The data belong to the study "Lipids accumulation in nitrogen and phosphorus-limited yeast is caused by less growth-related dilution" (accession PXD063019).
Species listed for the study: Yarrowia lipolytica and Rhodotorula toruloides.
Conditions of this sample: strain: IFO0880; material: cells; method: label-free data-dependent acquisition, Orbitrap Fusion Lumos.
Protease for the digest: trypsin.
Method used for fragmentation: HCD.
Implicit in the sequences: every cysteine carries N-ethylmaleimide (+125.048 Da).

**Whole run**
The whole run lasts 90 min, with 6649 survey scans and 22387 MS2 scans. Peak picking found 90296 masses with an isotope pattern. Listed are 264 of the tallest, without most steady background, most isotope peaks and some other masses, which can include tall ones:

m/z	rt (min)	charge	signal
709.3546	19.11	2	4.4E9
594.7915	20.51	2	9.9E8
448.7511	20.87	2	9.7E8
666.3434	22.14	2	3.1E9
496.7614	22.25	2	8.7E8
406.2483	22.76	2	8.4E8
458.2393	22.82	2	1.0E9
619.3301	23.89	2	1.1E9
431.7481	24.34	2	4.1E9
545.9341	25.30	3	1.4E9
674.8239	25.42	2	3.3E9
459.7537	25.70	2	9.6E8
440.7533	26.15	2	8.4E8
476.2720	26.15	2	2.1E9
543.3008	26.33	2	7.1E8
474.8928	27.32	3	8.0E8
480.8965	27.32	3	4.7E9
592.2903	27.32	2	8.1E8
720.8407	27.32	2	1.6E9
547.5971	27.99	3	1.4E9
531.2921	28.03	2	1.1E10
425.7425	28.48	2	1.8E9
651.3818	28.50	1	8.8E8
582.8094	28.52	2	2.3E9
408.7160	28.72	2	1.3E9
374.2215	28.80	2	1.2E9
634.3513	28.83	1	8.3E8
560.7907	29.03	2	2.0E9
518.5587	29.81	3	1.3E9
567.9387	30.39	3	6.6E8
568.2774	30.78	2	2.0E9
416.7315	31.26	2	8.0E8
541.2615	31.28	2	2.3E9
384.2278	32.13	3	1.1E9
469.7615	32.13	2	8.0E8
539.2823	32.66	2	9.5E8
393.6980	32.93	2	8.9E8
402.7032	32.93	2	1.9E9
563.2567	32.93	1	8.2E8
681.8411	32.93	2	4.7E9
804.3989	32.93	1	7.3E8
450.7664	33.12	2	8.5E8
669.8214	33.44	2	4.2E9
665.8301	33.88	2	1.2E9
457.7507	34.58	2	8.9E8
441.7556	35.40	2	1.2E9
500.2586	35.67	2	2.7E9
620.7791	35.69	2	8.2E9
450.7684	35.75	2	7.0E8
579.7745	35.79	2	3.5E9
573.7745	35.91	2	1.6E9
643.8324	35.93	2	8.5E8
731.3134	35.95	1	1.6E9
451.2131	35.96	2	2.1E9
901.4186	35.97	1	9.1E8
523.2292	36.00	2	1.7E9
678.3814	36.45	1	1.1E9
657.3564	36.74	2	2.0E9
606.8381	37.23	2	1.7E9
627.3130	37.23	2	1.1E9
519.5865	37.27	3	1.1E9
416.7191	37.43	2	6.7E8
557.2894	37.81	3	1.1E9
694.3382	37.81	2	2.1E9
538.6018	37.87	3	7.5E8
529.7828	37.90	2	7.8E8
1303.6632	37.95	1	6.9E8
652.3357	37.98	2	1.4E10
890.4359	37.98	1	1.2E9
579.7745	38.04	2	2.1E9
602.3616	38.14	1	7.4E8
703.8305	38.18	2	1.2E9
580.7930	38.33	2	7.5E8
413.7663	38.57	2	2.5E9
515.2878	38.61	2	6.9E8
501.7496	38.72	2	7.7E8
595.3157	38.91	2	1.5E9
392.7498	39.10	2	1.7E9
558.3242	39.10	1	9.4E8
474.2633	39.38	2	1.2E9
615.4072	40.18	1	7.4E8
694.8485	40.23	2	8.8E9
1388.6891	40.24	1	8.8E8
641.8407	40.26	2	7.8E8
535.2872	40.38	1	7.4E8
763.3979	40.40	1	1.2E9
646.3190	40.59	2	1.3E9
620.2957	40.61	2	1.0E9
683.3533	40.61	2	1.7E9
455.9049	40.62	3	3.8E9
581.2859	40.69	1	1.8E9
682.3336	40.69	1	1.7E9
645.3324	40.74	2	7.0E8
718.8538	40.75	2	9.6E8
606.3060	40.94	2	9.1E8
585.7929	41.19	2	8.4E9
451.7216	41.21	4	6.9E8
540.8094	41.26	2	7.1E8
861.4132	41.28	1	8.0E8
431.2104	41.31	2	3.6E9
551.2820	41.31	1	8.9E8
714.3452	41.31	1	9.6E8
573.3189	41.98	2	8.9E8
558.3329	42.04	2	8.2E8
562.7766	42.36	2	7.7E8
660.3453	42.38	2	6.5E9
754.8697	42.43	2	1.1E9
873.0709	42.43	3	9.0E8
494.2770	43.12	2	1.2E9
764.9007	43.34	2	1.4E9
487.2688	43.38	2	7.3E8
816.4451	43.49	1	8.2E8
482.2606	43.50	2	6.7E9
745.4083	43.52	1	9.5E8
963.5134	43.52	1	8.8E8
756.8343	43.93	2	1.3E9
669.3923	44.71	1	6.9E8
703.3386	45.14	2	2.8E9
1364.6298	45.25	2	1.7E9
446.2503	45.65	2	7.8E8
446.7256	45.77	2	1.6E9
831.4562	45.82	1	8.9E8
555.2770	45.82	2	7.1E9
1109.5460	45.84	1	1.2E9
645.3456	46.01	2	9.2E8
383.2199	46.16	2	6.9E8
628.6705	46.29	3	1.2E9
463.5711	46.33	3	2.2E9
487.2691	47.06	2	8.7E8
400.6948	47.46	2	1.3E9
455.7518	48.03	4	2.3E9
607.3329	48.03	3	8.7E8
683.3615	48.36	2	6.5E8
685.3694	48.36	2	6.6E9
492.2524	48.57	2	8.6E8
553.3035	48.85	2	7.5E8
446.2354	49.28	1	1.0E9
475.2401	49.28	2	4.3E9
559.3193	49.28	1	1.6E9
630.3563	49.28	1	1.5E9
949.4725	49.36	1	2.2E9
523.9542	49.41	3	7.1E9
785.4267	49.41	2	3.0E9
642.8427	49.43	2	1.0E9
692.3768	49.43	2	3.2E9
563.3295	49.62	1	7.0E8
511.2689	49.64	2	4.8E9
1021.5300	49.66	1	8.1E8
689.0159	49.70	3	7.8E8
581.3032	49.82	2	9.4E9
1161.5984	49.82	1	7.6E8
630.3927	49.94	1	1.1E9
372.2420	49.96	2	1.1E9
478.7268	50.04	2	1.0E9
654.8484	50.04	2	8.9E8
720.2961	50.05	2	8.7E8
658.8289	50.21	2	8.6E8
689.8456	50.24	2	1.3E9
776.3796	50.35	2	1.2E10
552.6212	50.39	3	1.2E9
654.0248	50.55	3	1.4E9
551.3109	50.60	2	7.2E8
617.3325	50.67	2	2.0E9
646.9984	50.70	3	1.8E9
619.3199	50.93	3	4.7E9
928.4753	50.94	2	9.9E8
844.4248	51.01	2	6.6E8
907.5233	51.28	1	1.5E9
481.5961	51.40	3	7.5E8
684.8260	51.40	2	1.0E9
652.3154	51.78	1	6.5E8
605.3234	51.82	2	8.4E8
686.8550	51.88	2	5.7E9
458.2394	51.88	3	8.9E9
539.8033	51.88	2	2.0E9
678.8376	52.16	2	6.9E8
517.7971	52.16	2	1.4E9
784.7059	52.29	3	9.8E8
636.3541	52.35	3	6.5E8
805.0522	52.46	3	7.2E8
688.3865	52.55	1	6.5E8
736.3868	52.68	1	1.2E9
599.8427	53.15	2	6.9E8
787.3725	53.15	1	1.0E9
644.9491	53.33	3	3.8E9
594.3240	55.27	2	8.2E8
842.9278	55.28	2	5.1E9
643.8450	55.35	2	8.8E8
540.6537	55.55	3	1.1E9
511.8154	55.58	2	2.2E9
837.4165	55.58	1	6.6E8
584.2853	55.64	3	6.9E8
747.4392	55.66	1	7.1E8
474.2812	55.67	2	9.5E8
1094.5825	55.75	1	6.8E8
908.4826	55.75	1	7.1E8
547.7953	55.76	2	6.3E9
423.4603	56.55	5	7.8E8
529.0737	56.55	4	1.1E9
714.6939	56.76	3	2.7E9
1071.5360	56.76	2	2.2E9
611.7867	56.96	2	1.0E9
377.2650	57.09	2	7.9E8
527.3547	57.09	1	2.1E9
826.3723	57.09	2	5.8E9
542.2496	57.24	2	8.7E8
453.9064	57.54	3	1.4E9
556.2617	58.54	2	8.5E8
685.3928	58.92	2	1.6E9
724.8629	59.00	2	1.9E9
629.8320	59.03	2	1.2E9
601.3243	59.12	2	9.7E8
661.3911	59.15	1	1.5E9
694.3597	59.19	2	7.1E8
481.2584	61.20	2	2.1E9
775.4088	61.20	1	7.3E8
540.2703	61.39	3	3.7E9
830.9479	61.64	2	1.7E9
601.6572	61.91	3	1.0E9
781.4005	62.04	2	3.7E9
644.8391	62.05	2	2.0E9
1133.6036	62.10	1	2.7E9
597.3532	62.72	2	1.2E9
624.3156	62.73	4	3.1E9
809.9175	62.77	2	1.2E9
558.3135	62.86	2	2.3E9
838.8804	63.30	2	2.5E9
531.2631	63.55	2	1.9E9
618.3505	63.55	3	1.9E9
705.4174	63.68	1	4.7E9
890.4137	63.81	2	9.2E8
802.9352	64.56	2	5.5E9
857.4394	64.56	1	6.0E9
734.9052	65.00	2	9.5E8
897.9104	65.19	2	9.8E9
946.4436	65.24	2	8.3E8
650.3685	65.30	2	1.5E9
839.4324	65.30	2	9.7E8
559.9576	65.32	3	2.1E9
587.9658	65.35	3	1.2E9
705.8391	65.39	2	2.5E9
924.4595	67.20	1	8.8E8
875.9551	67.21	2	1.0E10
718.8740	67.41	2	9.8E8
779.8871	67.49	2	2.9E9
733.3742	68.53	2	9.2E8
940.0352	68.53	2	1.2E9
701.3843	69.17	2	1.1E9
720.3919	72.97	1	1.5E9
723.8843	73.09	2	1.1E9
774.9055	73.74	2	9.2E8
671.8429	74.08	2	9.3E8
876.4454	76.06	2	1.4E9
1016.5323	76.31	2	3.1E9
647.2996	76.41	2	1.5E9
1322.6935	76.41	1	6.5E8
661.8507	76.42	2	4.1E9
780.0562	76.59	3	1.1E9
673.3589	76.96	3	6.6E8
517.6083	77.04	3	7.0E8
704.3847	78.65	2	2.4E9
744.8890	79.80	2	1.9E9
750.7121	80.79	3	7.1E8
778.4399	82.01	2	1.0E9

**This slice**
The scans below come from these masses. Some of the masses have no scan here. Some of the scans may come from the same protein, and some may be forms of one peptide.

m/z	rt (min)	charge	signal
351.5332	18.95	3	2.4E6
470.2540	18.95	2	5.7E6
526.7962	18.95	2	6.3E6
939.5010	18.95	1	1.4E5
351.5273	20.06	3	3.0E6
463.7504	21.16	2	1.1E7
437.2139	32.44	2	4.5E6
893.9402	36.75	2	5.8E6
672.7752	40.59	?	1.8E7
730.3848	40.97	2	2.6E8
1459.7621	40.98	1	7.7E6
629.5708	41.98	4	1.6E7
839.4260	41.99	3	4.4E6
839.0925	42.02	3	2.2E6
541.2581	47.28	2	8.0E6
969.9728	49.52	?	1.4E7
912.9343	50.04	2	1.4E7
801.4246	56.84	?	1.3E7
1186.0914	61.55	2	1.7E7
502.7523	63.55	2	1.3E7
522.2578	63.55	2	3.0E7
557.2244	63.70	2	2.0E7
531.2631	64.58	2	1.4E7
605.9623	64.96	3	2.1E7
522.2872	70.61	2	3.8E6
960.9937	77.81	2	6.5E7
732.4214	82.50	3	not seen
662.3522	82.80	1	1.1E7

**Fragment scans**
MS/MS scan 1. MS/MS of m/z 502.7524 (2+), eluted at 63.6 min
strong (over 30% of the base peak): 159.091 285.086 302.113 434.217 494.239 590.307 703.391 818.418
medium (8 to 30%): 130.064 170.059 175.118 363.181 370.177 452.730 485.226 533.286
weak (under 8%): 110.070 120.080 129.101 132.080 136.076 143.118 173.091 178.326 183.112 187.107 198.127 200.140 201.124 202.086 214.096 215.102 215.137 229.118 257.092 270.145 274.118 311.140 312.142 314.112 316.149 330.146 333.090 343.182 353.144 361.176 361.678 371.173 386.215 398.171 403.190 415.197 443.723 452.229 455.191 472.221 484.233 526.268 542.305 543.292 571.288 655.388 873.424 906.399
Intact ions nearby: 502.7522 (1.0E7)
Best match: WDLGVAGMR [secure, 99%]
Protein: FK506-binding protein (FGENESH: predicted gene_3.656, A0A0K3C9D8)
Fragment ions: 159.09 -> imm(W), 175.12 -> y(1), 201.12 -> internal DL-CO, 229.12 -> internal DL, 274.12 -> a(2), 302.11 -> b(2), 363.18 -> y(3), 415.20 -> b(3), 434.22 -> y(4), 472.22 -> b(4), 494.24 -> p-NH3 2+, 533.29 -> y(5), 543.29 -> a(5), 571.29 -> b(5), 590.31 -> y(6), 703.39 -> y(7), 818.42 -> y(8)

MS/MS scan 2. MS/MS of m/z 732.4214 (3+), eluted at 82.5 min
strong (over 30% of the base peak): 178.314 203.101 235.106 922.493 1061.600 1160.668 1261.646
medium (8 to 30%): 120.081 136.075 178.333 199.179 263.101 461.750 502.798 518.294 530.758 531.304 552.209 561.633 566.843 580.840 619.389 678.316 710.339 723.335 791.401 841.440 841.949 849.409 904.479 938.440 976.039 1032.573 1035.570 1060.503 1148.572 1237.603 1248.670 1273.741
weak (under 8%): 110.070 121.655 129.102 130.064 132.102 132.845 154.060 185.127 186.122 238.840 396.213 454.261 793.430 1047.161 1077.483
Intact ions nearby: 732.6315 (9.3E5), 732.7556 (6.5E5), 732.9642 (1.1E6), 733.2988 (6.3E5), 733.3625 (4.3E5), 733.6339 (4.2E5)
Best match: LLGHVVISQGGVLPNIHSELL [probable, 90%]
Protein: Histone H2A (RHTO0S_13e00122g, A0A061B9S1)
Fragment ions: 110.07 -> imm(H), 132.10 -> y(1), 199.18 -> a(2), 461.75 -> y(8) 2+, 502.80 -> b(10) 2+, 518.29 -> y(9) 2+, 531.30 -> b(11) 2+, 580.84 -> b(12) 2+, 619.39 -> b(6), 678.32 -> internal PNIHSE, 904.48 -> y(8)-H2O, 922.49 -> y(8), 976.04 -> b(19) 2+, 1032.57 -> b(20) 2+, 1035.57 -> y(9), 1061.60 -> b(11), 1160.67 -> b(12), 1248.67 -> y(12), 1273.74 -> b(13)

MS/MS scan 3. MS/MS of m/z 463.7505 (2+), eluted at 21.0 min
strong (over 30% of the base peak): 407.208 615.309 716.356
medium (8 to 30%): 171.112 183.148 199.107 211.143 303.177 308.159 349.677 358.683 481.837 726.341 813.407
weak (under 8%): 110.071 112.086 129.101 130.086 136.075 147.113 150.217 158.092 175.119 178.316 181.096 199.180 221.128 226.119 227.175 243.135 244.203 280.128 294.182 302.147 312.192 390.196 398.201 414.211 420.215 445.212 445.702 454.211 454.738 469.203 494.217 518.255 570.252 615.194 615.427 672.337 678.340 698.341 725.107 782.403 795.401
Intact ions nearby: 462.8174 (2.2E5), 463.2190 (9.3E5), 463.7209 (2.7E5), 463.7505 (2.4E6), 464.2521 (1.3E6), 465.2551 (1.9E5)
Best match: LPTPQNEK [secure, 99%]
Protein: Chitin synthase activator (AAT19DRAFT_11639, A0A2S9ZW51)
Fragment ions: 129.10 -> y(1)-H2O, 130.09 -> y(1)-NH3, 147.11 -> y(1), 171.11 -> internal PT-CO, 181.10 -> internal PT-H2O, 183.15 -> a(2), 199.11 -> internal PT, 211.14 -> b(2), 226.12 -> internal PQ, 294.18 -> b(3)-H2O, 308.16 -> y(5) 2+, 312.19 -> b(3), 349.68 -> y(6)-H2O 2+, 358.68 -> y(6) 2+, 390.20 -> y(3), 398.20 -> y(7)-H2O 2+, 407.21 -> y(7) 2+, 469.20 -> internal PQNE, 518.26 -> y(4), 615.31 -> y(5), 698.34 -> y(6)-H2O, 716.36 -> y(6), 795.40 -> y(7)-H2O, 813.41 -> y(7)

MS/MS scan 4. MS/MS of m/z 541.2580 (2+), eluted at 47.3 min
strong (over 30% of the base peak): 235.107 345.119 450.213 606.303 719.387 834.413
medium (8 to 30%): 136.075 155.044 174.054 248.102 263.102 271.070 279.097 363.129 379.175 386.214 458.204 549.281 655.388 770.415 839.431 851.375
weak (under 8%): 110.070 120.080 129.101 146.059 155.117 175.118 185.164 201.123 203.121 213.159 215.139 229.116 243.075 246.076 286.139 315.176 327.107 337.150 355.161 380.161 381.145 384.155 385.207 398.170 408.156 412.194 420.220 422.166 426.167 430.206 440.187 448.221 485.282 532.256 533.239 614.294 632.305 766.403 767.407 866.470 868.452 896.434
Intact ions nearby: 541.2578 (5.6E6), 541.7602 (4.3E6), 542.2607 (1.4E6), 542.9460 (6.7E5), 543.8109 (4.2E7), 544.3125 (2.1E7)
Best match: GW(+3.99)DLGVAGM(+15.99)R [probable, 90%]
Protein: FK506-binding protein (FGENESH: predicted gene_3.656, A0A0K3C9D8)
Fragment ions: 175.12 -> y(1), 201.12 -> internal DL-CO, 229.12 -> internal DL, 248.10 -> b(2), 286.14 -> internal DLG, 315.18 -> y(3)-CH4SO, 345.12 -> b(3)-H2O, 363.13 -> b(3), 379.18 -> y(3), 385.21 -> internal DLGV, 386.21 -> y(4)-CH4SO, 450.21 -> y(4), 458.20 -> b(4)-H2O, 485.28 -> y(5)-CH4SO, 532.26 -> p-H2O 2+, 533.24 -> b(5), 549.28 -> y(5), 606.30 -> y(6), 614.29 -> b(6)-H2O, 632.31 -> b(6), 655.39 -> y(7)-CH4SO, 719.39 -> y(7), 770.42 -> y(8)-CH4SO, 834.41 -> y(8)

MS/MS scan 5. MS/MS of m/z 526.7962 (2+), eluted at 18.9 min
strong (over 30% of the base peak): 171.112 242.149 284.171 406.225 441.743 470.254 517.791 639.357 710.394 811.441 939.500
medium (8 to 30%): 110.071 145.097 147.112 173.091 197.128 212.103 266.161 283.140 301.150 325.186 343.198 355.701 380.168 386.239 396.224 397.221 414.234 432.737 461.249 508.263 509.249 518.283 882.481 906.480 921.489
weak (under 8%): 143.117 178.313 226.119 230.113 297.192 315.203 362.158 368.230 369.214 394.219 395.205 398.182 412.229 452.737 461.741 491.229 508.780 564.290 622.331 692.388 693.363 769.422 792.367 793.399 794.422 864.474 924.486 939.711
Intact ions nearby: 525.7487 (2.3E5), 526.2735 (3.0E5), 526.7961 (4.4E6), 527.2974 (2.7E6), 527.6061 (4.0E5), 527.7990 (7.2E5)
Best match: LGATAINQHK [secure, 99%]
Protein: General negative regulator of transcription subunit 1 (AAT19DRAFT_13623, A0A2T0AC32)
Fragment ions: 110.07 -> imm(H), 143.12 -> a(2), 145.10 -> internal AT-CO, 147.11 -> y(1), 171.11 -> b(2), 173.09 -> internal AT, 212.10 -> internal GAT-H2O, 230.11 -> internal GAT, 242.15 -> b(3), 266.16 -> y(2)-H2O, 284.17 -> y(2), 301.15 -> internal GATA, 315.20 -> a(4), 325.19 -> b(4)-H2O, 343.20 -> b(4), 355.70 -> y(6) 2+, 380.17 -> internal NQH, 386.24 -> a(5), 394.22 -> y(3)-H2O, 395.21 -> y(3)-NH3, 396.22 -> b(5)-H2O, 397.22 -> y(7)-H2O 2+, 406.23 -> y(7) 2+, 412.23 -> y(3), 414.23 -> b(5), 432.74 -> y(8)-H2O 2+, 441.74 -> y(8) 2+, 461.25 -> y(9)-H2O 2+, 461.74 -> y(9)-NH3 2+, 470.25 -> y(9) 2+, 508.26 -> y(4)-H2O, 509.25 -> y(4)-NH3, 517.79 -> p-H2O 2+, 518.28 -> p-NH3 2+, 622.33 -> y(5)-NH3, 639.36 -> y(5), 693.36 -> y(6)-NH3, 710.39 -> y(6), 769.42 -> b(8), 794.42 -> y(7)-NH3, 811.44 -> y(7), 864.47 -> y(8)-H2O, 882.48 -> y(8), 906.48 -> b(9), 921.49 -> y(9)-H2O, 939.50 -> y(9)

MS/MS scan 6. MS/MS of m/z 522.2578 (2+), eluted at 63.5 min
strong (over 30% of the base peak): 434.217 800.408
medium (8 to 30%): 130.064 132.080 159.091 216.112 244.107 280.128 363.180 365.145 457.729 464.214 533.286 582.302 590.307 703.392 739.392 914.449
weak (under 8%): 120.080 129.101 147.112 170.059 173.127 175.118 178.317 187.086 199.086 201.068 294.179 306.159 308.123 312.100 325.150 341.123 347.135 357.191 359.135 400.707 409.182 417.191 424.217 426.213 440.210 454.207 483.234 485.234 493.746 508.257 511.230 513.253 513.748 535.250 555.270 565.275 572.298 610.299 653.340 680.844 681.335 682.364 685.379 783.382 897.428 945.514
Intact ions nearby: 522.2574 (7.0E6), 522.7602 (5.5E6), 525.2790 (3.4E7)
Against scan 1, the neutral mass is about 39.01 Da heavier. The two peak together, so the shorter may have broken off the longer in the ion source. The peaks in common include that scan's y(1), y(3), y(4), y(5), y(6) and y(7). Shifted by that mass: scan 1's b(2) to 341.12 (b(3) here), b(3) to 454.21 (b(4) here), b(4) to 511.23 (b(5) here), b(5) to 610.30 (b(6) here).
Best match: GWD(-18.01)LGVAGMR [probable, 90%]
Protein: FK506-binding protein (FGENESH: predicted gene_3.656, A0A0K3C9D8)
Fragment ions: 159.09 -> imm(W), 175.12 -> y(1), 216.11 -> a(2), 244.11 -> b(2), 306.16 -> y(2), 341.12 -> b(3), 363.18 -> y(3), 400.71 -> y(8) 2+, 417.19 -> y(4)-NH3, 426.21 -> a(4), 434.22 -> y(4), 454.21 -> b(4), 483.23 -> a(5), 485.23 -> y(9)-NH3 2+, 493.75 -> y(9) 2+, 511.23 -> b(5), 513.25 -> p-H2O 2+, 513.75 -> p-NH3 2+, 533.29 -> y(5), 582.30 -> a(6), 590.31 -> y(6), 610.30 -> b(6), 653.34 -> a(7), 681.34 -> b(7), 703.39 -> y(7), 783.38 -> y(8)-NH3, 800.41 -> y(8)

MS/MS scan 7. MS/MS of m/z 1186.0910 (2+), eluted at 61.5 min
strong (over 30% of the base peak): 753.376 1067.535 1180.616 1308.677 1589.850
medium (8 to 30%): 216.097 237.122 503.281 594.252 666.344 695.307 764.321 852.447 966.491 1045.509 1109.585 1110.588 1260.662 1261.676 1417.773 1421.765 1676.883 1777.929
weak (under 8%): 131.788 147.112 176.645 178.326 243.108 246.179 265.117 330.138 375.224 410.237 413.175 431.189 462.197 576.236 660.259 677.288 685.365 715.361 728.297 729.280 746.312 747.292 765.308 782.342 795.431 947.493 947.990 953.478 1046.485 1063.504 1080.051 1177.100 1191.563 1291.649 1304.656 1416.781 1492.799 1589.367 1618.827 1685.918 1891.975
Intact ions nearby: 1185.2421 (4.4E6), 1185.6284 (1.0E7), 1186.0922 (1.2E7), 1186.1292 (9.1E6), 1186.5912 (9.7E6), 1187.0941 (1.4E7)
Best match: TYSQNTSPAIQITNVSYGAEVK [secure, 99%]
Protein: FK506-binding protein (FGENESH: predicted gene_3.656, A0A0K3C9D8)
Fragment ions: 147.11 -> y(1), 216.10 -> internal SQ, 237.12 -> a(2), 243.11 -> internal QN, 246.18 -> y(2), 265.12 -> b(2), 330.14 -> internal SQN, 375.22 -> y(3), 410.24 -> internal PAIQ, 431.19 -> internal SQNT, 462.20 -> b(4)-H2O, 503.28 -> y(5), 576.24 -> b(5)-H2O, 594.25 -> b(5), 666.34 -> y(6), 677.29 -> b(6)-H2O, 695.31 -> b(6), 753.38 -> y(7), 764.32 -> b(7)-H2O, 765.31 -> b(7)-NH3, 795.43 -> y(15) 2+, 852.45 -> y(8), 966.49 -> y(9), 1046.49 -> b(10)-NH3, 1063.50 -> b(10), 1067.54 -> y(10), 1177.10 -> p-H2O 2+, 1180.62 -> y(11), 1191.56 -> b(11), 1291.65 -> y(12)-NH3, 1304.66 -> b(12), 1308.68 -> y(12), 1421.77 -> y(13), 1492.80 -> y(14), 1589.85 -> y(15), 1676.88 -> y(16), 1777.93 -> y(17), 1891.98 -> y(18)

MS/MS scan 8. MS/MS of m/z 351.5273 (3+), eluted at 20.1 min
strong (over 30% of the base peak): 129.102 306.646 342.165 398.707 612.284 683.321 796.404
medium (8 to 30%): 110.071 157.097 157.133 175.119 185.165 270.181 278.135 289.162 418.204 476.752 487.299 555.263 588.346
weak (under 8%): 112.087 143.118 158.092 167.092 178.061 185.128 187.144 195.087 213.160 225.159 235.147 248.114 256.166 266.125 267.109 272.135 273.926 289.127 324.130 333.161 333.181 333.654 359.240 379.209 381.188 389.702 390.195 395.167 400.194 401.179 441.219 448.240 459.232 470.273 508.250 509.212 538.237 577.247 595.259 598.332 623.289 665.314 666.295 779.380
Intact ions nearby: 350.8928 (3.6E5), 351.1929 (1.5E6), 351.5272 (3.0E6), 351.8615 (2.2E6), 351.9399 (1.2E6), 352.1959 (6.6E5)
Best match: unknown

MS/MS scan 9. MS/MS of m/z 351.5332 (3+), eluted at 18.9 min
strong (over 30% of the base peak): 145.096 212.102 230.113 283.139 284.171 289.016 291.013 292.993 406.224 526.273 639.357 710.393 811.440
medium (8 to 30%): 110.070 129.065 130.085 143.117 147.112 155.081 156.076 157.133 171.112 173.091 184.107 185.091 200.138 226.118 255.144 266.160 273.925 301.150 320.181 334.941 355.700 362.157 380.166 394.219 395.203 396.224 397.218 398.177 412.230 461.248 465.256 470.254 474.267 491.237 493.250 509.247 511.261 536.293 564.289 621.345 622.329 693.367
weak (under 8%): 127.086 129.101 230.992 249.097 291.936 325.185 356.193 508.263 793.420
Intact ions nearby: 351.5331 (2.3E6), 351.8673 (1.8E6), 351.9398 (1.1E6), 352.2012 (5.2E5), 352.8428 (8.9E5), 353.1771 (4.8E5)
The same neutral mass as scan 5, in a different charge state and at about the same time. The peaks in common include that scan's y(2), y(3), y(5), y(6), y(6) 2+, y(7), y(7) 2+ and y(9) 2+.
Best match: LGATAINQHK [secure, 99%]
Protein: General negative regulator of transcription subunit 1 (AAT19DRAFT_13623, A0A2T0AC32)
Fragment ions: 110.07 -> imm(H), 129.07 -> internal GA, 129.10 -> y(1)-H2O, 130.09 -> y(1)-NH3, 143.12 -> a(2), 145.10 -> internal AT-CO, 147.11 -> y(1), 155.08 -> internal AT-H2O, 171.11 -> b(2), 173.09 -> internal AT, 212.10 -> internal GAT-H2O, 230.11 -> internal GAT, 266.16 -> y(2)-H2O, 284.17 -> y(2), 301.15 -> internal GATA, 320.18 -> y(5) 2+, 325.19 -> b(4)-H2O, 355.70 -> y(6) 2+, 356.19 -> internal INQ, 380.17 -> internal NQH, 394.22 -> y(3)-H2O, 395.20 -> y(3)-NH3, 396.22 -> b(5)-H2O, 397.22 -> y(7)-H2O 2+, 406.22 -> y(7) 2+, 412.23 -> y(3), 461.25 -> y(9)-H2O 2+, 470.25 -> y(9) 2+, 493.25 -> internal INQH, 508.26 -> y(4)-H2O, 509.25 -> y(4)-NH3, 526.27 -> y(4), 622.33 -> y(5)-NH3, 639.36 -> y(5), 693.37 -> y(6)-NH3, 710.39 -> y(6), 811.44 -> y(7)

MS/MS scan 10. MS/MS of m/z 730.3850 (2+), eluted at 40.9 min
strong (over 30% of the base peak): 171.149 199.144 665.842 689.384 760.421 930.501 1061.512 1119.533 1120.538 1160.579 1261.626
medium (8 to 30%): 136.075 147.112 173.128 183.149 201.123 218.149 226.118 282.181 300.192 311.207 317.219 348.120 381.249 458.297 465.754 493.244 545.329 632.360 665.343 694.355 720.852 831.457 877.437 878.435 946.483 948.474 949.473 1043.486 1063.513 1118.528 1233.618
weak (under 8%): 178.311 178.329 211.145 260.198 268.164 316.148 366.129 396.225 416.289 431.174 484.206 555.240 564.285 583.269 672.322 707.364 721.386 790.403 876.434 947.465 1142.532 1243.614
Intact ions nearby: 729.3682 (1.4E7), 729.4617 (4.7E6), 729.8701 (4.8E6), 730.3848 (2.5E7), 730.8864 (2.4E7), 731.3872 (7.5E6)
Best match: VVTVDDAAGSSPTIK [secure, 99%]
Protein: General negative regulator of transcription subunit 1 (AAT19DRAFT_13623, A0A2T0AC32)
Fragment ions: 147.11 -> y(1), 171.15 -> a(2), 173.13 -> internal VT-CO, 199.14 -> b(2), 201.12 -> internal VT, 260.20 -> y(2), 282.18 -> b(3)-H2O, 300.19 -> b(3), 316.15 -> internal TVD, 381.25 -> b(4)-H2O, 431.17 -> internal TVDD, 458.30 -> y(4), 545.33 -> y(5), 632.36 -> y(6), 689.38 -> y(7), 721.39 -> p-H2O 2+, 760.42 -> y(8), 831.46 -> y(9), 946.48 -> y(10), 1061.51 -> y(11), 1160.58 -> y(12), 1243.61 -> y(13)-H2O, 1261.63 -> y(13)
Further peaks fit a co-eluting peptide: AGPLGNASEDEVVAK, 2+, precursor 728.87. Ions: 218.15 -> y(2), 226.12 -> b(3), 317.22 -> y(3), 396.23 -> b(5), 416.29 -> y(4), 876.43 -> y(8), 947.47 -> y(9), 1118.53 -> y(11)

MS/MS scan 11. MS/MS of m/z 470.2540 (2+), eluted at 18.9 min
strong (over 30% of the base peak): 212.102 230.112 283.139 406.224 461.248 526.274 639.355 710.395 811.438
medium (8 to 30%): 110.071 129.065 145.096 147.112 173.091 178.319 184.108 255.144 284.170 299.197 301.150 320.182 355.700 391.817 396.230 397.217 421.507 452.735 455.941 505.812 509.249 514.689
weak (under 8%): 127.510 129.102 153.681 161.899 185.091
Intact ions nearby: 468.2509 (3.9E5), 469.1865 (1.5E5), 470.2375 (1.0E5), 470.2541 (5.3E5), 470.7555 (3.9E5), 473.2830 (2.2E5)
Against scan 9, the neutral mass is about 113.08 Da lighter. The two peak together, so the shorter may have broken off the longer in the ion source. Shared peaks include that scan's y(2), y(4), y(5), y(5) 2+, y(6), y(6) 2+, y(7) and y(7) 2+.
Best match: GATAINQHK [secure, 99%]
Protein: General negative regulator of transcription subunit 1 (AAT19DRAFT_13623, A0A2T0AC32)
Fragment ions: 110.07 -> imm(H), 129.07 -> b(2), 129.10 -> y(1)-H2O, 145.10 -> internal AT-CO, 147.11 -> y(1), 173.09 -> internal AT, 212.10 -> b(3)-H2O, 230.11 -> b(3), 283.14 -> b(4)-H2O, 284.17 -> y(2), 301.15 -> b(4), 320.18 -> y(5) 2+, 355.70 -> y(6) 2+, 397.22 -> y(7)-H2O 2+, 406.22 -> y(7) 2+, 461.25 -> p-H2O 2+, 509.25 -> y(4)-NH3, 526.27 -> y(4), 639.36 -> y(5), 710.40 -> y(6), 811.44 -> y(7)

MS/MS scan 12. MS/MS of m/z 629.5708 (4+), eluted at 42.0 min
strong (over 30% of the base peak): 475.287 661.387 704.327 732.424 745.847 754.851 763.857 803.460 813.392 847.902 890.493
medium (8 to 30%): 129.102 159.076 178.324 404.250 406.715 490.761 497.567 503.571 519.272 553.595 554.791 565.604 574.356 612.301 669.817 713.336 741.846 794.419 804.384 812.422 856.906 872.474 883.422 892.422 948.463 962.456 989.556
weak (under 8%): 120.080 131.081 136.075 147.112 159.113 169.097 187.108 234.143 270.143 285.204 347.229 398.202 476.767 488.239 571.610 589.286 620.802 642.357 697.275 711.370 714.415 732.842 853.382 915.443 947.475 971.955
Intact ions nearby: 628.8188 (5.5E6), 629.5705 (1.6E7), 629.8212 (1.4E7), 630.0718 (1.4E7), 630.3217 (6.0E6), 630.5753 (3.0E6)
Best match: KRPAEETPAGADDSTVSAASVAGLSK [secure, 99%]
Protein: FK506-binding protein (FGENESH: predicted gene_3.656, A0A0K3C9D8)
Fragment ions: 129.10 -> y(1)-H2O, 131.08 -> internal SA-CO, 147.11 -> y(1), 159.08 -> internal SA, 159.11 -> internal VS-CO, 169.10 -> internal PA, 187.11 -> internal VS, 234.14 -> y(2), 270.14 -> internal TPA, 285.20 -> b(2), 347.23 -> y(3), 398.20 -> b(7)-NH3 2+, 404.25 -> y(4), 406.72 -> b(7) 2+, 475.29 -> y(5), 490.76 -> b(9) 2+, 519.27 -> b(10) 2+, 554.79 -> b(11) 2+, 571.61 -> b(17) 3+, 574.36 -> y(6), 612.30 -> b(12) 2+, 661.39 -> y(7), 669.82 -> b(13) 2+, 704.33 -> b(14)-H2O 2+, 711.37 -> b(6), 713.34 -> b(14) 2+, 714.42 -> y(8)-H2O, 732.42 -> y(8), 754.85 -> b(15)-H2O 2+, 763.86 -> b(15) 2+, 794.42 -> b(7)-H2O, 803.46 -> y(9), 804.38 -> b(16)-H2O 2+, 812.42 -> b(7), 813.39 -> b(16) 2+, 847.90 -> b(17)-H2O 2+, 856.91 -> b(17) 2+, 872.47 -> y(10)-H2O, 883.42 -> b(18)-H2O 2+, 890.49 -> y(10), 892.42 -> b(18) 2+, 962.46 -> b(20)-H2O 2+, 989.56 -> y(11)

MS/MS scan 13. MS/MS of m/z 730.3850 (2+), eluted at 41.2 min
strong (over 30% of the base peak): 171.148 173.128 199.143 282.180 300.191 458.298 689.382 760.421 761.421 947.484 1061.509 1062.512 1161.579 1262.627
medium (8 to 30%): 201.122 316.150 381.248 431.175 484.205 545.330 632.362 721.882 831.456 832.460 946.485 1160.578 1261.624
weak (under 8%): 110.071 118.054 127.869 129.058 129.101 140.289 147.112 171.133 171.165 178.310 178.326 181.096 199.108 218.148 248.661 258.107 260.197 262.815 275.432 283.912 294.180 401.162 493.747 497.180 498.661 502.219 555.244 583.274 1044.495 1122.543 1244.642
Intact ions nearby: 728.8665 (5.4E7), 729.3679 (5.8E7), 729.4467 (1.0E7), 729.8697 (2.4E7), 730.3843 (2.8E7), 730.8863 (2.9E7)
Same precursor as scan 10 and at about the same time. Shared peaks include that scan's y(6), y(7), y(8), y(9), y(10), y(11), y(12) and y(13).
Best match: VVTVDDAAGSSPTIK [secure, 99%]
Protein: General negative regulator of transcription subunit 1 (AAT19DRAFT_13623, A0A2T0AC32)
Fragment ions: 129.10 -> y(1)-H2O, 147.11 -> y(1), 171.15 -> a(2), 173.13 -> internal VT-CO, 181.10 -> internal PT-H2O, 199.11 -> internal PT, 199.14 -> b(2), 201.12 -> internal VT, 258.11 -> internal DAA, 260.20 -> y(2), 282.18 -> b(3)-H2O, 300.19 -> b(3), 316.15 -> internal TVD, 381.25 -> b(4)-H2O, 431.18 -> internal TVDD, 458.30 -> y(4), 545.33 -> y(5), 632.36 -> y(6), 689.38 -> y(7), 760.42 -> y(8), 831.46 -> y(9), 946.49 -> y(10), 1044.50 -> y(11)-NH3, 1061.51 -> y(11), 1160.58 -> y(12), 1261.62 -> y(13)

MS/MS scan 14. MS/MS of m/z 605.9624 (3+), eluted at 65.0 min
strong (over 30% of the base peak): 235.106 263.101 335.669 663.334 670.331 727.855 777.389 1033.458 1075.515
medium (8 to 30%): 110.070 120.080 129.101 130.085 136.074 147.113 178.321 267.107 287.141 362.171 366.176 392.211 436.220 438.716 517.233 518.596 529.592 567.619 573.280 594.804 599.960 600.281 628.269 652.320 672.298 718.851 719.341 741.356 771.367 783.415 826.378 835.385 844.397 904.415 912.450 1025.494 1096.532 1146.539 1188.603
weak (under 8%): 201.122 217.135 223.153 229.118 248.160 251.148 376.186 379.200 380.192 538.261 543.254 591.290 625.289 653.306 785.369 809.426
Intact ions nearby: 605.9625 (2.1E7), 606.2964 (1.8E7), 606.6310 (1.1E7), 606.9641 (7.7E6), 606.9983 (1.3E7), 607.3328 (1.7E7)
Best match: DFVEHLYELPHGMTK [secure, 99%]
Protein: [histone H3]-trimethyl-L-lysine(9) demethylase (FGENESH: predicted gene_4.59, A0A0K3CCW9)
Fragment ions: 110.07 -> imm(H), 120.08 -> imm(F), 129.10 -> y(1)-H2O, 130.09 -> y(1)-NH3, 136.07 -> imm(Y), 147.11 -> y(1), 201.12 -> internal VE-CO, 223.15 -> internal HL-CO, 229.12 -> internal VE, 235.11 -> a(2), 248.16 -> y(2), 251.15 -> internal HL, 263.10 -> b(2), 267.11 -> internal EH, 287.14 -> y(5) 2+, 335.67 -> y(6) 2+, 362.17 -> b(3), 366.18 -> internal VEH, 376.19 -> internal FVE, 379.20 -> y(3), 380.19 -> internal EHL, 392.21 -> y(7) 2+, 436.22 -> y(4), 517.23 -> b(8) 2+, 518.60 -> y(13) 3+, 538.26 -> y(9) 2+, 543.25 -> internal EHLY, 567.62 -> y(14) 3+, 573.28 -> y(5), 594.80 -> y(10) 2+, 599.96 -> p-H2O 3+, 600.28 -> p-NH3 3+, 628.27 -> b(5), 652.32 -> y(6)-H2O, 653.31 -> y(6)-NH3, 663.33 -> y(11) 2+, 670.33 -> y(6), 718.85 -> y(12)-H2O 2+, 719.34 -> b(12) 2+, 727.86 -> y(12) 2+, 741.36 -> b(6), 777.39 -> y(13) 2+, 783.42 -> y(7), 826.38 -> b(14)-H2O 2+, 835.39 -> b(14) 2+, 904.42 -> b(7), 912.45 -> y(8), 1033.46 -> b(8), 1075.52 -> y(9), 1146.54 -> b(9), 1188.60 -> y(10)

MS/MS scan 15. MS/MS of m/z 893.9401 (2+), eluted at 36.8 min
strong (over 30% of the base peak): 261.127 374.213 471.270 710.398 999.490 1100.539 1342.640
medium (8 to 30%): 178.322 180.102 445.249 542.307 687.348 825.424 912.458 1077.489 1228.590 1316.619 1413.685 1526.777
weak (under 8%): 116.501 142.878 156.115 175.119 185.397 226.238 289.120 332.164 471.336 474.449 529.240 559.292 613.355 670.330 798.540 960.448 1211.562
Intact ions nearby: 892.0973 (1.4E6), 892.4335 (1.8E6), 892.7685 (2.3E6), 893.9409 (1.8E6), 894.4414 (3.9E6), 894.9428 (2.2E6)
Best match: IM(+15.99)LANQTSSDPAAPAQR [secure, 99%]
Protein: S-adenosylmethionine transporter (FGENESH: predicted gene_2.113, A0A0K3C895)
Fragment ions: 175.12 -> y(1), 261.13 -> b(2), 332.16 -> internal M(+15.99)LA, 374.21 -> b(3), 445.25 -> b(4), 471.27 -> y(4), 542.31 -> y(5), 559.29 -> b(5), 670.33 -> b(6)-NH3, 687.35 -> b(6), 710.40 -> y(7), 825.42 -> y(8), 912.46 -> y(9), 999.49 -> y(10), 1077.49 -> b(10), 1100.54 -> y(11), 1211.56 -> y(12)-NH3, 1228.59 -> y(12), 1316.62 -> b(13), 1342.64 -> y(13), 1413.69 -> b(14)

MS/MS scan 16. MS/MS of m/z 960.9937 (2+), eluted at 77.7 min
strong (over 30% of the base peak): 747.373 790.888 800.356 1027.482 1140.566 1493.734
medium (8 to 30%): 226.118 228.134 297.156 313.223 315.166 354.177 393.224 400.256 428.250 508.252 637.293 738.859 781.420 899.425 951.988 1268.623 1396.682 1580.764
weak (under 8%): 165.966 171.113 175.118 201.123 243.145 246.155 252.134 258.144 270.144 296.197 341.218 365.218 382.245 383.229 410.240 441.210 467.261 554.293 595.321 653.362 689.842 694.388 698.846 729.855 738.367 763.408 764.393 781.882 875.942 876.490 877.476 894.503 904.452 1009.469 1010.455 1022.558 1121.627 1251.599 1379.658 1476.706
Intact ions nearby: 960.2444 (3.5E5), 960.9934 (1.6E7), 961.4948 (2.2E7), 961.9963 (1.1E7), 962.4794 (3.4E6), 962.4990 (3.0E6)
Best match: LGGLSPQQLQVYEDFAR [secure, 99%]
Protein: General negative regulator of transcription subunit 1 (AAT19DRAFT_13623, A0A2T0AC32)
Fragment ions: 171.11 -> b(2), 175.12 -> y(1), 201.12 -> internal LS, 226.12 -> internal PQ, 228.13 -> b(3), 246.16 -> y(2), 258.14 -> internal GLS, 313.22 -> a(4), 315.17 -> internal GGLS, 341.22 -> b(4), 354.18 -> internal PQQ, 393.22 -> y(3), 400.26 -> a(5), 410.24 -> b(5)-H2O, 428.25 -> b(5), 441.21 -> internal SPQQ, 467.26 -> internal PQQL, 508.25 -> y(4), 595.32 -> internal PQQLQ, 637.29 -> y(5), 653.36 -> b(7), 689.84 -> y(11)-H2O 2+, 694.39 -> internal PQQLQV, 698.85 -> y(11) 2+, 738.37 -> y(12)-H2O 2+, 738.86 -> y(12)-NH3 2+, 747.37 -> y(12) 2+, 763.41 -> b(8)-H2O, 764.39 -> b(8)-NH3, 781.42 -> b(8), 781.88 -> y(13)-H2O 2+, 790.89 -> y(13) 2+, 800.36 -> y(6), 875.94 -> y(15) 2+, 876.49 -> b(9)-H2O, 877.48 -> b(9)-NH3, 894.50 -> b(9), 899.43 -> y(7), 904.45 -> y(16) 2+, 951.99 -> p-H2O 2+, 1009.47 -> y(8)-H2O, 1010.46 -> y(8)-NH3, 1022.56 -> b(10), 1027.48 -> y(8), 1121.63 -> b(11), 1140.57 -> y(9), 1251.60 -> y(10)-NH3, 1268.62 -> y(10), 1379.66 -> y(11)-NH3, 1396.68 -> y(11), 1476.71 -> y(12)-NH3, 1493.73 -> y(12), 1580.76 -> y(13)

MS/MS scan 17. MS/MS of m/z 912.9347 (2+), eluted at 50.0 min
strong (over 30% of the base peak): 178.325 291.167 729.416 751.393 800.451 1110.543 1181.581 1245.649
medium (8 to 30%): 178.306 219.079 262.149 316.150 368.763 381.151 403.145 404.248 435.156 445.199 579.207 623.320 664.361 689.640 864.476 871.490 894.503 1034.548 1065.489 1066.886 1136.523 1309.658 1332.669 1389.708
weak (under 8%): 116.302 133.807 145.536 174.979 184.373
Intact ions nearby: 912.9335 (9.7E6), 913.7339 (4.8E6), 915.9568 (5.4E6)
Best match: no peptide assigned

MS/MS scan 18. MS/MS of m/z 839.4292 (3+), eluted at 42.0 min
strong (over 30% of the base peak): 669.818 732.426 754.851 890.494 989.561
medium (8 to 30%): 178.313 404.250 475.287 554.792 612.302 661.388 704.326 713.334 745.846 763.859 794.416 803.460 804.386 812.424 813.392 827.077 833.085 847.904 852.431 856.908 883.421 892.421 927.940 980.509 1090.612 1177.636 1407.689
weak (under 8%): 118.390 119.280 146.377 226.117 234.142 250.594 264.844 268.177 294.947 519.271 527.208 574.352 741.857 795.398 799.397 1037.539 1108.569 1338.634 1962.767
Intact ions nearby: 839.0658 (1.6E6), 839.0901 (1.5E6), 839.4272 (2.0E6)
Best match: KRPAEETPAGADDSTVSAASVAGLSK selected as M+1 [secure, 99%]
Protein: FK506-binding protein (FGENESH: predicted gene_3.656, A0A0K3C9D8)
Fragment ions: 226.12 -> internal PAG, 234.14 -> y(2), 268.18 -> b(2)-NH3, 404.25 -> y(4), 475.29 -> y(5), 519.27 -> b(10) 2+, 527.21 -> internal PAGADD, 554.79 -> b(11) 2+, 574.35 -> y(6), 612.30 -> b(12) 2+, 661.39 -> y(7), 669.82 -> b(13) 2+, 704.33 -> b(14)-H2O 2+, 713.33 -> b(14) 2+, 732.43 -> y(8), 754.85 -> b(15)-H2O 2+, 763.86 -> b(15) 2+, 794.42 -> b(7)-H2O, 795.40 -> b(7)-NH3, 803.46 -> y(9), 804.39 -> b(16)-H2O 2+, 812.42 -> b(7), 813.39 -> b(16) 2+, 833.09 -> p-H2O 3+, 847.90 -> b(17)-H2O 2+, 852.43 -> y(19) 2+, 856.91 -> b(17) 2+, 883.42 -> b(18)-H2O 2+, 890.49 -> y(10), 892.42 -> b(18) 2+, 927.94 -> b(19) 2+, 980.51 -> b(9), 989.56 -> y(11), 1037.54 -> b(10), 1090.61 -> y(12), 1108.57 -> b(11), 1177.64 -> y(13), 1338.63 -> b(13), 1407.69 -> y(15)

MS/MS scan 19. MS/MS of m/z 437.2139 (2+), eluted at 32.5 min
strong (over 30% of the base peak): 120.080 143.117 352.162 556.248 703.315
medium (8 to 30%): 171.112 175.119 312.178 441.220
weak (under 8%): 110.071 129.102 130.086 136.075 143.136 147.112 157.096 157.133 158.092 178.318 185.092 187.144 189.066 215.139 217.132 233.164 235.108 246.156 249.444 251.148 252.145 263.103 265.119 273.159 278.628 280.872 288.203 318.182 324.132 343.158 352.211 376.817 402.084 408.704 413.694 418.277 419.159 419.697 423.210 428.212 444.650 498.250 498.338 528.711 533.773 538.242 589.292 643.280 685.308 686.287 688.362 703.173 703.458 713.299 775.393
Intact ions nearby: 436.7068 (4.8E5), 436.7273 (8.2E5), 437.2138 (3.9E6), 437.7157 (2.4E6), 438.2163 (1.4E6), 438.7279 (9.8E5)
Best match: GLFDEHR [secure, 99%]
Protein: General negative regulator of transcription subunit 1 (AAT19DRAFT_13623, A0A2T0AC32)
Fragment ions: 110.07 -> imm(H), 120.08 -> imm(F), 143.12 -> a(2), 158.09 -> y(1)-NH3, 171.11 -> b(2), 175.12 -> y(1), 235.11 -> internal FD-CO, 263.10 -> internal FD, 278.63 -> y(4) 2+, 312.18 -> y(2), 318.18 -> b(3), 343.16 -> y(5)-H2O 2+, 352.16 -> y(5) 2+, 408.70 -> y(6) 2+, 423.21 -> y(3)-H2O, 428.21 -> p-H2O 2+, 441.22 -> y(3), 538.24 -> y(4)-H2O, 556.25 -> y(4), 685.31 -> y(5)-H2O, 686.29 -> y(5)-NH3, 703.32 -> y(5)

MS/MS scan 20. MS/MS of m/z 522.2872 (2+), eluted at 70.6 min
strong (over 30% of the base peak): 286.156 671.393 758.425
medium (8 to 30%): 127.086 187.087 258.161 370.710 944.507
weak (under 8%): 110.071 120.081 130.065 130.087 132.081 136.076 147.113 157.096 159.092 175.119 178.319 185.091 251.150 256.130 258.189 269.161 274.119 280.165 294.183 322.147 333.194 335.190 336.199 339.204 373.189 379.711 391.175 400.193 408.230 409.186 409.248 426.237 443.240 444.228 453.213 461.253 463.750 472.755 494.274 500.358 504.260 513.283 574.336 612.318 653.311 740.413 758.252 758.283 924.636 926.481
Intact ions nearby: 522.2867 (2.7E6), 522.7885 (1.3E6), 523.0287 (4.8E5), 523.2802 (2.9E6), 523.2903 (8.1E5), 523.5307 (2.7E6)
Best match: VWSPLQWK [secure, 99%]
Protein: [histone H3]-trimethyl-L-lysine(9) demethylase (FGENESH: predicted gene_4.59, A0A0K3CCW9)
Fragment ions: 130.09 -> y(1)-NH3, 147.11 -> y(1), 157.10 -> internal SP-CO, 159.09 -> imm(W), 185.09 -> internal SP, 258.16 -> a(2), 274.12 -> internal WS, 286.16 -> b(2), 333.19 -> y(2), 336.20 -> y(5) 2+, 339.20 -> internal PLQ, 370.71 -> y(6)-H2O 2+, 373.19 -> b(3), 379.71 -> y(6) 2+, 426.24 -> internal SPLQ, 443.24 -> y(3)-H2O, 444.23 -> y(3)-NH3, 461.25 -> y(3), 463.75 -> y(7)-H2O 2+, 472.76 -> y(7) 2+, 513.28 -> p-H2O 2+, 574.34 -> y(4), 671.39 -> y(5), 740.41 -> y(6)-H2O, 758.43 -> y(6), 926.48 -> y(7)-H2O, 944.51 -> y(7)

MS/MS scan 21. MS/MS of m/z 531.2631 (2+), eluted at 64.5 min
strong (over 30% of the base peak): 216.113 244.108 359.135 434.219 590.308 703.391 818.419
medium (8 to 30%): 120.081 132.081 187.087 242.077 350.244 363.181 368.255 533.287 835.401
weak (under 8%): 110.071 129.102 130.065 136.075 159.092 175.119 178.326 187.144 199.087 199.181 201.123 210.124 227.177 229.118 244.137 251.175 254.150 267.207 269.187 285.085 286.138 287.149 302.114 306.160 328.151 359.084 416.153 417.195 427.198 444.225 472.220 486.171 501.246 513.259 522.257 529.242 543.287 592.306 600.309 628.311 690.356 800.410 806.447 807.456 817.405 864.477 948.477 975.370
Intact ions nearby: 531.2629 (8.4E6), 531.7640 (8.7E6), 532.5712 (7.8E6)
Against scan 6, the neutral mass is about 18.01 Da heavier. The peaks in common include that scan's b(2), y(1), y(2), y(3), y(4), y(5), y(6) and y(7). Moved by the same mass: scan 6's b(3) to 359.14, b(4) to 472.22, b(5) to 529.24, b(6) to 628.31, y(8) to 818.42.
Best match: GWDLGVAGMR [secure, 99%]
Protein: FK506-binding protein (FGENESH: predicted gene_3.656, A0A0K3C9D8)
Fragment ions: 159.09 -> imm(W), 175.12 -> y(1), 201.12 -> internal DL-CO, 216.11 -> a(2), 229.12 -> internal DL, 244.11 -> b(2), 286.14 -> internal DLG, 302.11 -> internal WD, 306.16 -> y(2), 359.14 -> b(3), 363.18 -> y(3), 417.20 -> y(4)-NH3, 434.22 -> y(4), 444.23 -> a(4), 472.22 -> b(4), 501.25 -> a(5), 522.26 -> p-H2O 2+, 529.24 -> b(5), 533.29 -> y(5), 590.31 -> y(6), 628.31 -> b(6), 703.39 -> y(7), 800.41 -> y(8)-H2O, 818.42 -> y(8)

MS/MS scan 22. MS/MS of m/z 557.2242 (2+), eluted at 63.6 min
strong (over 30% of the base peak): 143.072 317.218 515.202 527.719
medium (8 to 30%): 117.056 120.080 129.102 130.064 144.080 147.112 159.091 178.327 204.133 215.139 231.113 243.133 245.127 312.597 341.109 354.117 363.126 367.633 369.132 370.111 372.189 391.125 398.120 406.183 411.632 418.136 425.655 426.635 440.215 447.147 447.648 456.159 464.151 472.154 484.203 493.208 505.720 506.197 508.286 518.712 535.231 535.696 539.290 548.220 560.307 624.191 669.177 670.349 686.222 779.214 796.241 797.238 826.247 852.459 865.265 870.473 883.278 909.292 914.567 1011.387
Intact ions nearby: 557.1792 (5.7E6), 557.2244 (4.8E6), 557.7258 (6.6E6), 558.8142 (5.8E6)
Best match: no confident match

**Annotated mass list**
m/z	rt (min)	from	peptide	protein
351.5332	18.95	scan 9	LGATAINQHK	General negative regulator of transcription subunit 1 (A0A2T0AC32)
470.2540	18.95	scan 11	GATAINQHK	General negative regulator of transcription subunit 1 (A0A2T0AC32)
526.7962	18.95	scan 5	LGATAINQHK	General negative regulator of transcription subunit 1 (A0A2T0AC32)
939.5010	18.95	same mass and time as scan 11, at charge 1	GATAINQHK	General negative regulator of transcription subunit 1 (A0A2T0AC32)
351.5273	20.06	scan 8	unknown	-
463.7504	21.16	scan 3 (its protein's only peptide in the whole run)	LPTPQNEK	Chitin synthase activator (A0A2S9ZW51) (rests on one peptide)
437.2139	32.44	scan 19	GLFDEHR	General negative regulator of transcription subunit 1 (A0A2T0AC32)
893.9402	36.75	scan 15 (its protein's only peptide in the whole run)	IM(+15.99)LANQTSSDPAAPAQR	S-adenosylmethionine transporter (A0A0K3C895) (rests on one peptide)
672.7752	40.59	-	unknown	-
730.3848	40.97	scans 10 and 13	VVTVDDAAGSSPTIK	General negative regulator of transcription subunit 1 (A0A2T0AC32)
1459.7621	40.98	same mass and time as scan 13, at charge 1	VVTVDDAAGSSPTIK	General negative regulator of transcription subunit 1 (A0A2T0AC32)
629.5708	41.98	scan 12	KRPAEETPAGADDSTVSAASVAGLSK	FK506-binding protein (A0A0K3C9D8)
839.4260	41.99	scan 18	KRPAEETPAGADDSTVSAASVAGLSK selected as M+1	FK506-binding protein (A0A0K3C9D8)
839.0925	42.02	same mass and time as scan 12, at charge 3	KRPAEETPAGADDSTVSAASVAGLSK	FK506-binding protein (A0A0K3C9D8)
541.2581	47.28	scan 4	GW(+3.99)DLGVAGM(+15.99)R	FK506-binding protein (A0A0K3C9D8)
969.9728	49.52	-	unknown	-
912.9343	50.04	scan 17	unknown	-
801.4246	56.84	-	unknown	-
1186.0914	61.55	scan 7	TYSQNTSPAIQITNVSYGAEVK	FK506-binding protein (A0A0K3C9D8)
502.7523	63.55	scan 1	WDLGVAGMR	FK506-binding protein (A0A0K3C9D8)
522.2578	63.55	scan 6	GWD(-18.01)LGVAGMR	FK506-binding protein (A0A0K3C9D8)
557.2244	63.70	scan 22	unknown	-
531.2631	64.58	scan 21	GWDLGVAGMR	FK506-binding protein (A0A0K3C9D8)
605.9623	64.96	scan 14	DFVEHLYELPHGMTK	[histone H3]-trimethyl-L-lysine(9) demethylase (A0A0K3CCW9)
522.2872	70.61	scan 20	VWSPLQWK	[histone H3]-trimethyl-L-lysine(9) demethylase (A0A0K3CCW9)
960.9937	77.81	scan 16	LGGLSPQQLQVYEDFAR	General negative regulator of transcription subunit 1 (A0A2T0AC32)
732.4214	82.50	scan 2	LLGHVVISQGGVLPNIHSELL	Histone H2A (A0A061B9S1)
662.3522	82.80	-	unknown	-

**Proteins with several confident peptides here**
- Scans 1, 4, 6, 7, 12, 18 and 21: 4 peptides of FK506-binding protein (FGENESH: predicted gene_3.656, A0A0K3C9D8). These scans cover residues 41-62, 214-239 and 347-356 of its 395 residues.
- Scans 5, 9, 10, 11, 13, 16 and 19: 5 peptides of General negative regulator of transcription subunit 1 (AAT19DRAFT_13623, A0A2T0AC32). These scans cover residues 196-210, 521-527, 1187-1203 and 1845-1854 of its 2001 residues.
- Scans 14 and 20: 2 peptides of [histone H3]-trimethyl-L-lysine(9) demethylase (FGENESH: predicted gene_4.59, A0A0K3CCW9). These scans cover residues 291-298 and 430-444 of its 1277 residues.